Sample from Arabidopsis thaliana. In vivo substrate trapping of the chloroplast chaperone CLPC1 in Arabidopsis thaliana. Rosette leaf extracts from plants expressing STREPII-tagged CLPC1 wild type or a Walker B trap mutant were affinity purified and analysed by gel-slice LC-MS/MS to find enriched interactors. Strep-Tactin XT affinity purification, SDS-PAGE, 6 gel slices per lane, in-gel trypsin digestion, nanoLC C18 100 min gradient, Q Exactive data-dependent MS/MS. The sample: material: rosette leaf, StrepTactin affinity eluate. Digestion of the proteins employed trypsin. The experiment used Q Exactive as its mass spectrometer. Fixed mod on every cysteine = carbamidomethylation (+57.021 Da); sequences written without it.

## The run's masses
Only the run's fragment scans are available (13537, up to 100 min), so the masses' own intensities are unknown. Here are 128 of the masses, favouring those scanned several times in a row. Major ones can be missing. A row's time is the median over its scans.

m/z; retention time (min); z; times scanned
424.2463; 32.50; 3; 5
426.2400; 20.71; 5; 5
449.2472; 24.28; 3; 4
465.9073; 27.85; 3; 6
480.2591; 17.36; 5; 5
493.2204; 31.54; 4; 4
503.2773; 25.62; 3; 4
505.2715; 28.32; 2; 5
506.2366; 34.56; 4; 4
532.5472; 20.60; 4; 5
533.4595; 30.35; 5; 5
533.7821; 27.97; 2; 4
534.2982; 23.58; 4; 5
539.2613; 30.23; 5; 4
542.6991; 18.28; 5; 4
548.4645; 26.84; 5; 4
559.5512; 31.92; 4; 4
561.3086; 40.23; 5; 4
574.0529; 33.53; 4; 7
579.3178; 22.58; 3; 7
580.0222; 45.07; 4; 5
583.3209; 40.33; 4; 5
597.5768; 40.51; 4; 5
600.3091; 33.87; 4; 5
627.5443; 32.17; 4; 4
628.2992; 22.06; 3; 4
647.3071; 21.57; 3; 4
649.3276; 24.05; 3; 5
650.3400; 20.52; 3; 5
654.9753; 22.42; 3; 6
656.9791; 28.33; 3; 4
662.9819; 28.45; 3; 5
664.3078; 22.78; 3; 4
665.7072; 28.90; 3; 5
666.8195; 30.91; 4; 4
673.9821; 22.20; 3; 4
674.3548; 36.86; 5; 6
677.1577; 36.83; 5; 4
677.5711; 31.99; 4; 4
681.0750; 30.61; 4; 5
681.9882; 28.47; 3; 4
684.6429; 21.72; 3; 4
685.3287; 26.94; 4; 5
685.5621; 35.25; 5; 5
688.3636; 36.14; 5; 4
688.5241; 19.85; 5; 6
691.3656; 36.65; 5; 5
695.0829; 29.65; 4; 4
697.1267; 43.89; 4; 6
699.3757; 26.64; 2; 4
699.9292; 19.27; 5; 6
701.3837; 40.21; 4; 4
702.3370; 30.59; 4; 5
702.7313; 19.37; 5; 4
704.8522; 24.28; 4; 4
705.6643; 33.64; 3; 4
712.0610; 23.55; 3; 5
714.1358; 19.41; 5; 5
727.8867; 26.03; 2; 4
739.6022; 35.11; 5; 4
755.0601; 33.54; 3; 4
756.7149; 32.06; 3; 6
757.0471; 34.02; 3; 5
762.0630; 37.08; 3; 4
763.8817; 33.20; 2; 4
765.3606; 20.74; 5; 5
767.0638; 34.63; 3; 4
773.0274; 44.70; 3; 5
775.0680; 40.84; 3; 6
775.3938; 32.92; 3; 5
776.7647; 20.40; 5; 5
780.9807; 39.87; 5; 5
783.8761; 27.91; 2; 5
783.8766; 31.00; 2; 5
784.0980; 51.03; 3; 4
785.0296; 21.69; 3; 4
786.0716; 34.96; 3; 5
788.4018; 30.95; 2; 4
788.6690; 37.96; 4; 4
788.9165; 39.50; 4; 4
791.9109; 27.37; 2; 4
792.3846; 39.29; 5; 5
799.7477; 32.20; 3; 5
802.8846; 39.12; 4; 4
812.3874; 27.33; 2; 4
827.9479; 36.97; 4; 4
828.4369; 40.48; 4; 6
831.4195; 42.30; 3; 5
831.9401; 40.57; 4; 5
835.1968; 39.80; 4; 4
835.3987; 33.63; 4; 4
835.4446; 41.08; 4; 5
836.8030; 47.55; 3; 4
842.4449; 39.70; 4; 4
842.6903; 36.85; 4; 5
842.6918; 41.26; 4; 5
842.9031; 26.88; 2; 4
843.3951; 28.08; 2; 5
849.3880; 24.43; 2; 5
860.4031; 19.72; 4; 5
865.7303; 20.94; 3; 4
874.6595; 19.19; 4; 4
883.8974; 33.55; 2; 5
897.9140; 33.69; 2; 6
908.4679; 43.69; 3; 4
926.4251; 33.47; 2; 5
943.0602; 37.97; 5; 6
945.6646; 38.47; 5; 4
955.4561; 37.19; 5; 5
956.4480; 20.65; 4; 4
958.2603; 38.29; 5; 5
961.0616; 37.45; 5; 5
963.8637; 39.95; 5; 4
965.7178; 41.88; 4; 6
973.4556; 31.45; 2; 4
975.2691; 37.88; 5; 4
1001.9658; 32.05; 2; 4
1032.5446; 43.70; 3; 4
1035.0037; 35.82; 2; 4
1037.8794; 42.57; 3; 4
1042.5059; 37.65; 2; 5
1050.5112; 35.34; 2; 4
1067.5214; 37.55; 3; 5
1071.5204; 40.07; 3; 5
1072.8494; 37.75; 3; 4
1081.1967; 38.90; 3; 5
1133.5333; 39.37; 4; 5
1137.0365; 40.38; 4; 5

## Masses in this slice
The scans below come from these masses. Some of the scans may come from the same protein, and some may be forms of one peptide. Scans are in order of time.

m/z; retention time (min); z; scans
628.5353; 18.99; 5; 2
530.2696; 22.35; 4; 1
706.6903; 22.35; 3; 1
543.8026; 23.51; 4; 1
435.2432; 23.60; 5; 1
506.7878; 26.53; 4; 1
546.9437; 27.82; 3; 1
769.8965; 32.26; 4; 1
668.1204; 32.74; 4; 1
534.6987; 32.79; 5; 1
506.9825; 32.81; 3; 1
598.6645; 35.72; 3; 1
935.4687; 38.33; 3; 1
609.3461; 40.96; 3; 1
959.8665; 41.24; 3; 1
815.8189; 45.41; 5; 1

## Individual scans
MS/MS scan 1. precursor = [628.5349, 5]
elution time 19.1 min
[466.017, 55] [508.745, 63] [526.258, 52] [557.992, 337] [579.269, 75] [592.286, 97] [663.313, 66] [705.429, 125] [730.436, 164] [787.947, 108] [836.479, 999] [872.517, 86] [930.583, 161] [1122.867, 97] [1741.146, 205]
Ions assigned: 705.429 is y7, 930.583 is y9, 730.436 is y15++, 787.947 is y16++, 836.479 is y17++, 557.992 is y17+++, 592.286 is b13++, 663.313 is b15++
Sequence: PAPASSSSKDSPAAAAAPDGATATKPKPPPIGPK
Confidence in the match: tentative, 60%
Other contenders: none of these (tentative, 40%)

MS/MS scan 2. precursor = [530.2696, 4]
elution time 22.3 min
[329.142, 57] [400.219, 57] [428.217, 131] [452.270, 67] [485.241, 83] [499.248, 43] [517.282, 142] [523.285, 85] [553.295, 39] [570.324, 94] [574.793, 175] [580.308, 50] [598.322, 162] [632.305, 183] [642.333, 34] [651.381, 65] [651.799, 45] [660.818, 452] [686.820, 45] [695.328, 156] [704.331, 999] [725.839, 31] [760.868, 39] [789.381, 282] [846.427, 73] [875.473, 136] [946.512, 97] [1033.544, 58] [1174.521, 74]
Ions assigned: 523.285 is y5, 651.381 is y6, 875.473 is y8, 946.512 is y9, 1033.544 is y10, 517.282 is y10++, 574.793 is y11++, 632.305 is y12++, 660.818 is y13++, 704.331 is y14++, 760.868 is y15++, 789.381 is y16++, 329.142 is b4, 428.217 is b5, 598.322 is b7, 651.799 is y13-H2O++, 695.328 is y14-H2O++, 580.308 is b7-H2O, 400.219 is a5, 570.324 is a7
Sequence: AGAEVIGISGDDSASHKAFASK
Confidence in the match: confident, 99%

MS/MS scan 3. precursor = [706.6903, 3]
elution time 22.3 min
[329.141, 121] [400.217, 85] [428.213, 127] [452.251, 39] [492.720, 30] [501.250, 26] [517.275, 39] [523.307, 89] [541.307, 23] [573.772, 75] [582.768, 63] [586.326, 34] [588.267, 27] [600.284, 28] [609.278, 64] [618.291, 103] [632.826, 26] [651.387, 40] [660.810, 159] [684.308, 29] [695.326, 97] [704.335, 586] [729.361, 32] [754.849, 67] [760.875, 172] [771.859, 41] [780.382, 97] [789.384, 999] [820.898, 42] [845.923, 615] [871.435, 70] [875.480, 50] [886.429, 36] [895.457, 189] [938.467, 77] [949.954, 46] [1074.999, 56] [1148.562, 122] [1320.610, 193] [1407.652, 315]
The same neutral mass as scan 2, in a different charge state and at about the same time. The peaks in common include scan 2's b5, y6, y8, y10++, y13++, y14++, y15++ and y16++.
Ions assigned: 452.251 is y4, 651.387 is y6, 875.480 is y8, 517.275 is y10++, 1148.562 is y11, 1320.610 is y13, 660.810 is y13++, 1407.652 is y14, 704.335 is y14++, 760.875 is y15++, 789.384 is y16++, 845.923 is y17++, 895.457 is y18++, 329.141 is b4, 428.213 is b5, 541.307 is b6, 695.326 is y14-H2O++, 780.382 is y16-H2O++, 400.217 is a5
Sequence: AGAEVIGISGDDSASHKAFASK
Confidence in the match: confident, 99%

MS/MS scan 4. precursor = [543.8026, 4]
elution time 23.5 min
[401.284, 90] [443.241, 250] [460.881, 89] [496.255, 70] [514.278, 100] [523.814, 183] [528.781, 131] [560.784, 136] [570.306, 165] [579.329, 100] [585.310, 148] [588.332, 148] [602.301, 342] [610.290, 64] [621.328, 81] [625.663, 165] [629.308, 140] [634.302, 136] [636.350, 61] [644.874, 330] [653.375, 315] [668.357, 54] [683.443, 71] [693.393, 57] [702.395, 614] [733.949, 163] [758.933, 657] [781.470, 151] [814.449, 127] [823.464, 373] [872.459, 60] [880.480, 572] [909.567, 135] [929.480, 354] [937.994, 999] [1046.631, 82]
Ions assigned: 401.284 is y3, 653.375 is y5, 781.470 is y6, 909.567 is y7, 1046.631 is y8, 523.814 is y8++, 588.332 is y9++, 644.874 is y10++, 702.395 is y11++, 758.933 is y12++, 823.464 is y13++, 880.480 is y14++, 937.994 is y15++, 625.663 is y15+++, 636.350 is y5-NH3, 579.329 is y9-H2O++, 693.393 is y11-H2O++, 814.449 is y13-H2O++, 929.480 is y15-NH3++
Sequence: VVVDNELDLEHKKHDLLR
Confidence in the match: confident, 99%

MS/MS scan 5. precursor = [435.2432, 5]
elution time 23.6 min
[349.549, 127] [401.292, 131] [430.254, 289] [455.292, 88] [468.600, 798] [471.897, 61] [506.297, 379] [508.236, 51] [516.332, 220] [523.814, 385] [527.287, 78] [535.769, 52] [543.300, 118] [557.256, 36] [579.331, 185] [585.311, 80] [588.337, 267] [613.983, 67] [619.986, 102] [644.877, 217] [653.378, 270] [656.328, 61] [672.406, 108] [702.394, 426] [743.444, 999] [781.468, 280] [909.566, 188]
Same neutral mass as scan 4, at another charge and at about the same time. The peaks in common include scan 4's y3, y5, y6, y7, y8++, y9++, y10++ and y11++.
Ions assigned: 401.292 is y3, 653.378 is y5, 781.468 is y6, 909.566 is y7, 455.292 is y7++, 523.814 is y8++, 349.549 is y8+++, 588.337 is y9++, 644.877 is y10++, 430.254 is y10+++, 702.394 is y11++, 468.600 is y11+++, 506.297 is y12+++, 527.287 is b5, 656.328 is b6, 579.331 is y9-H2O++
Sequence: VVVDNELDLEHKKHDLLR
Confidence in the match: confident, 99%

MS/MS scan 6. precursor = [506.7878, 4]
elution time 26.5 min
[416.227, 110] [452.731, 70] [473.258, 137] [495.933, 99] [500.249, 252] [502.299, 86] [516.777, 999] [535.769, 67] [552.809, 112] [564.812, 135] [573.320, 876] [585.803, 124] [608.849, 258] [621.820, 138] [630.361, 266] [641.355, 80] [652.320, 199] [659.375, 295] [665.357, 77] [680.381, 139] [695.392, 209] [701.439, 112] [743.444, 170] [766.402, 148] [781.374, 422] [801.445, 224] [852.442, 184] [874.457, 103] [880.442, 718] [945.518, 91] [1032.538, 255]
Ions assigned: 701.439 is y6, 945.518 is y8, 473.258 is y8++, 1032.538 is y9, 516.777 is y9++, 573.320 is y10++, 680.381 is y12++, 502.299 is b4, 665.357 is b5, 766.402 is b6, 564.812 is y10-NH3++, 801.445 is y14-H2O++, 852.442 is b15-H2O++
Sequence: YKLPYTLLSDEGNKVRK
Confidence in the match: fairly confident, 90%

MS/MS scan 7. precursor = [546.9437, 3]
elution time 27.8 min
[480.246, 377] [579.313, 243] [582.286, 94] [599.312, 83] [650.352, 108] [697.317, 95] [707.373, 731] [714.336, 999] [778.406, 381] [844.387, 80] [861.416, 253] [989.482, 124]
Ions assigned: 480.246 is y4, 579.313 is y5, 650.352 is y6, 707.373 is y7, 778.406 is y8, 599.312 is b5, 714.336 is b6, 861.416 is b7, 989.482 is b9, 582.286 is b5-NH3, 697.317 is b6-NH3, 844.387 is b7-NH3
Sequence: KLENNDFAGAVFEGK
Confidence in the match: confident, 99%

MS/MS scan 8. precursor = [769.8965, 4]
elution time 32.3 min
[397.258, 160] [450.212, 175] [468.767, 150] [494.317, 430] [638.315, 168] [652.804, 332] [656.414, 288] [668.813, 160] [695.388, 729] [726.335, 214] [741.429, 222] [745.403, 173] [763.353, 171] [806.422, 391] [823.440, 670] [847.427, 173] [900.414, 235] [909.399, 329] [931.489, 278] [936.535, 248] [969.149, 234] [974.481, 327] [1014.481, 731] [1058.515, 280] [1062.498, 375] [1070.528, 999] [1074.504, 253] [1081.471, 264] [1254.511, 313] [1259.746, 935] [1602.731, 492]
Ions assigned: 397.258 is y3, 494.317 is y4, 695.388 is y6, 823.440 is y7, 936.535 is y8, 468.767 is y8++, 1259.746 is y11, 1254.511 is b10, 909.399 is b15++, 1014.481 is b17++, 806.422 is y7-NH3, 900.414 is b15-H2O++, 1062.498 is b18-NH3++
Sequence: GVEFEYREEDFSNKSPLLLQSNPIHK
Confidence in the match: fairly confident, 90%

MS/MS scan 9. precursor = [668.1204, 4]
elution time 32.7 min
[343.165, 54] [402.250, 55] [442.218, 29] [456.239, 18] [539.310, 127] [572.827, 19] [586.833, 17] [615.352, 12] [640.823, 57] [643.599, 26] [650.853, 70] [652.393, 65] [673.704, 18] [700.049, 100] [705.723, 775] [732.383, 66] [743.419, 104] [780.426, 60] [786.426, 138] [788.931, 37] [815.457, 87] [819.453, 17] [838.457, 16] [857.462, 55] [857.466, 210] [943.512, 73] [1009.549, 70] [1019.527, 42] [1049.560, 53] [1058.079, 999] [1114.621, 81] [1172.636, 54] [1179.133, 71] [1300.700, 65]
Ions assigned: 402.250 is y4, 539.310 is y5, 652.393 is y6, 815.457 is y7, 943.512 is y8, 1058.079 is y18++, 705.723 is y18+++, 1114.621 is y19++, 743.419 is y19+++, 1179.133 is y20++, 786.426 is y20+++, 819.453 is y21+++, 838.457 is y22+++, 857.466 is y23+++, 1009.549 is b18++, 1049.560 is y18-NH3++, 343.165 is internal GGVE
Sequence: VGGVEIPANKRIEYSLQYIHGIGR
Confidence in the match: fairly confident, 90%

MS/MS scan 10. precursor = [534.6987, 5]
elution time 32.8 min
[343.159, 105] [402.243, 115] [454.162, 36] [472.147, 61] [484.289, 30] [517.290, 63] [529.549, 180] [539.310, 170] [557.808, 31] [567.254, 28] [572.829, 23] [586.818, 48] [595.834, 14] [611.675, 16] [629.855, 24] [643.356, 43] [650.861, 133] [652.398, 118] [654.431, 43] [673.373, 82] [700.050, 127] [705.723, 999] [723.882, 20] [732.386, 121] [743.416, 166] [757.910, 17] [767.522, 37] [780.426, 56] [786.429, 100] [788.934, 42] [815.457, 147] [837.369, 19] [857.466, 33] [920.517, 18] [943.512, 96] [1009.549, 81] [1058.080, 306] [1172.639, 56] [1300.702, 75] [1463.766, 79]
Same neutral mass as scan 9, in a different charge state and at about the same time. The peaks in common include that scan's y6, y7, y8, y18++, y18+++, y19+++, y20+++ and y23+++.
Ions assigned: 402.243 is y4, 539.310 is y5, 652.398 is y6, 815.457 is y7, 943.512 is y8, 611.675 is y15+++, 1058.080 is y18++, 705.723 is y18+++, 743.416 is y19+++, 786.429 is y20+++, 857.466 is y23+++, 1009.549 is b18++, 673.373 is b18+++
Sequence: VGGVEIPANKRIEYSLQYIHGIGR
Confidence in the match: fairly confident, 90%

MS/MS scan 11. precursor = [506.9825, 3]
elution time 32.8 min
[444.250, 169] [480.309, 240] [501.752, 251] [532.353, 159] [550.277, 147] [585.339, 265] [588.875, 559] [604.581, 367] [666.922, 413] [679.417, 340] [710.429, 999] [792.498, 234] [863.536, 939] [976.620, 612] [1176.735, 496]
Ions assigned: 532.353 is y4, 679.417 is y5, 792.498 is y6, 863.536 is y7, 976.620 is y8, 1176.735 is y10, 588.875 is y10++, 666.922 is y12++, 710.429 is y13++, 480.309 is y8-NH3++
Sequence: VSGVSLLALFKEKK
Confidence in the match: confident, 99%

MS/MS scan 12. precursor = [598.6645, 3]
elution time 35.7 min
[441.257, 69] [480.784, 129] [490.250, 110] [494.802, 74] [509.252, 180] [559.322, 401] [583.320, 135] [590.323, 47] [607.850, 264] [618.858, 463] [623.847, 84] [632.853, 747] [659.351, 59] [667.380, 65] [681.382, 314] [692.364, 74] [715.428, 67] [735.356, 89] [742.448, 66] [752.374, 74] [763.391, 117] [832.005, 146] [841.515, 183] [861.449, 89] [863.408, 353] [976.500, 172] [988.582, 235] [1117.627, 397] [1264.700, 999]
Ions assigned: 742.448 is b7, 841.515 is b8, 988.582 is b9, 494.802 is b9++, 1117.627 is b10, 559.322 is b10++, 1264.700 is b11, 632.853 is b11++, 681.382 is b12++, 659.351 is y6-H2O, 623.847 is b11-H2O++
Sequence: KLTGKDVVFEFPITEA
Confidence in the match: fairly confident, 90%

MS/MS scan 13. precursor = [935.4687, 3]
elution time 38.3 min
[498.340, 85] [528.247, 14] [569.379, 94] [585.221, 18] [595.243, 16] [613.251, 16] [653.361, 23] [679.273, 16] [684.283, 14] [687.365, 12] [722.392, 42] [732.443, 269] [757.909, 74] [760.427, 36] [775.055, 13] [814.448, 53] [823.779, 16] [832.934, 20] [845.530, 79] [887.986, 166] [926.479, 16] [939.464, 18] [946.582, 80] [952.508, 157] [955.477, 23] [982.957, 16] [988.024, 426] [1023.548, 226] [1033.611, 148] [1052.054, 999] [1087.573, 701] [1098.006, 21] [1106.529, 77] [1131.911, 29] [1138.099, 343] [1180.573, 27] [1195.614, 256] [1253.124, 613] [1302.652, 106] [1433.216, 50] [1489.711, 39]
Ions assigned: 760.427 is y8, 722.392 is y14++, 757.909 is y15++, 814.448 is y16++, 887.986 is y17++, 952.508 is y18++, 988.024 is y19++, 1023.548 is y20++, 1052.054 is y21++, 1087.573 is y22++, 1138.099 is y23++, 1195.614 is y24++, 1253.124 is y25++, 1302.652 is y26++, 613.251 is b6-H2O, 684.283 is b7-H2O
Sequence: EAVDDTAGAAEFIAANNIRDTAAIASAR
Confidence in the match: confident, 99%

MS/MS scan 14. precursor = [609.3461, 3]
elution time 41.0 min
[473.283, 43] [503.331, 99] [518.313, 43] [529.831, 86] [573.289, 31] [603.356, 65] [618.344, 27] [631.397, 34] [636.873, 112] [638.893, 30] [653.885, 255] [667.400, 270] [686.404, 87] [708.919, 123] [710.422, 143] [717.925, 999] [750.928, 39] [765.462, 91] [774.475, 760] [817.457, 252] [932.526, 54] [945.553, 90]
Ions assigned: 503.331 is y4, 638.893 is y10++, 667.400 is y11++, 717.925 is y12++, 774.475 is y13++, 932.526 is b8, 708.919 is y12-H2O++, 765.462 is y13-H2O++
Sequence: DYITGLRLYLDSLRK
Confidence in the match: fairly confident, 90%

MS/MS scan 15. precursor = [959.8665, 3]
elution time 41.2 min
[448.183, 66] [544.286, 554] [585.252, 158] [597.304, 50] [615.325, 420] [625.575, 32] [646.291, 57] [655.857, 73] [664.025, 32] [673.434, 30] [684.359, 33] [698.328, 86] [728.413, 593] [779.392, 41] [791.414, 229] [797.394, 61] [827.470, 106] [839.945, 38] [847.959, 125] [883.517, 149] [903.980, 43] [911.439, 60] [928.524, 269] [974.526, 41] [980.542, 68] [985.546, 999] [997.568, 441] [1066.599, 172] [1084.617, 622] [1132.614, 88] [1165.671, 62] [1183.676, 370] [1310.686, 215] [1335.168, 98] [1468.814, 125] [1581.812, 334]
Ions assigned: 544.286 is y5, 615.325 is y6, 728.413 is y7, 827.470 is y8, 928.524 is y9, 985.546 is y10, 1084.617 is y11, 1183.676 is y12, 1468.814 is y15, 883.517 is b8, 997.568 is b9, 1310.686 is b12, 655.857 is b12++, 1581.812 is b15, 791.414 is b15++, 847.959 is b16++, 597.304 is y6-H2O, 1066.599 is y11-H2O, 1165.671 is y12-H2O, 839.945 is y17-H2O++, 980.542 is b9-NH3, 585.252 is internal PSEVGD
Sequence: ALIEKTNLNPSEVGDIVVGTVLAPGSQR
Confidence in the match: fairly confident, 90%

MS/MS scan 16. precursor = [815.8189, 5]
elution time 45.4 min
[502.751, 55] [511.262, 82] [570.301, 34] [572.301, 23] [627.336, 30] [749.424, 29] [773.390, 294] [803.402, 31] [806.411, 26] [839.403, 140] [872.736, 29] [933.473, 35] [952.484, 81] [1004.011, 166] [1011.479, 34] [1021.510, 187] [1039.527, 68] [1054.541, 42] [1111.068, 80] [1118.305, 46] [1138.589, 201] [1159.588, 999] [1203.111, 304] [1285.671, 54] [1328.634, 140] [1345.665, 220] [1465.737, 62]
Ions assigned: 749.424 is y6, 1328.634 is y11, 1004.011 is y17++, 1111.068 is y19++, 1159.588 is y20++, 773.390 is y20+++, 1203.111 is y21++, 1345.665 is y24++, 570.301 is b5, 839.403 is b8, 952.484 is b9, 1039.527 is b10, 1138.589 is b11, 1285.671 is b12, 933.473 is y8-H2O, 1021.510 is b10-H2O, 511.262 is b10-H2O++
Sequence: RAVENGPDLSVFVGDLSPDVTDVLLHETFSDRYPSVK with an M+1 precursor
Confidence in the match: fairly confident, 90%

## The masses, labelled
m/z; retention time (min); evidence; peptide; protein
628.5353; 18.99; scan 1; PAPASSSSKDSPAAAAAPDGATATKPKPPPIGPK (uncertain); PSAE1, if the peptide is right
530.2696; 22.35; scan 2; AGAEVIGISGDDSASHKAFASK; PRXQ
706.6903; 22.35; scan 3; AGAEVIGISGDDSASHKAFASK; PRXQ
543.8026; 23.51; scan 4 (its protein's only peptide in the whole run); VVVDNELDLEHKKHDLLR; PAP10 (rests on one peptide)
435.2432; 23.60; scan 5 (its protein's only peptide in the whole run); VVVDNELDLEHKKHDLLR; PAP10 (rests on one peptide)
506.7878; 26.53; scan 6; YKLPYTLLSDEGNKVRK; PRXQ
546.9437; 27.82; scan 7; KLENNDFAGAVFEGK; RPL10
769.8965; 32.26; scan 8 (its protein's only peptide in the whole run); GVEFEYREEDFSNKSPLLLQSNPIHK; GSTU20 (rests on one peptide)
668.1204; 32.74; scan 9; VGGVEIPANKRIEYSLQYIHGIGR; RPS13
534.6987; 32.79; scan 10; VGGVEIPANKRIEYSLQYIHGIGR; RPS13
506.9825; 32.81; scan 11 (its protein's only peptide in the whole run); VSGVSLLALFKEKK; RPS23A (or a close relative) (rests on one peptide)
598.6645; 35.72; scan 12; KLTGKDVVFEFPITEA; RPS7A
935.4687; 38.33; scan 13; EAVDDTAGAAEFIAANNIRDTAAIASAR; ADT3
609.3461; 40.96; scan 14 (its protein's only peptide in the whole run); DYITGLRLYLDSLRK; CYT1 (or a close relative) (rests on one peptide)
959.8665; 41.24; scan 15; ALIEKTNLNPSEVGDIVVGTVLAPGSQR; PED1
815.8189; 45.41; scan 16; RAVENGPDLSVFVGDLSPDVTDVLLHETFSDRYPSVK with an M+1 precursor; RBP47B

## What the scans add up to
- Scans 2, 3 and 6: 2 peptides of Peroxiredoxin Q, chloroplastic (PRXQ, Q9LU86). These scans cover residues 128-166 of its 216 residues.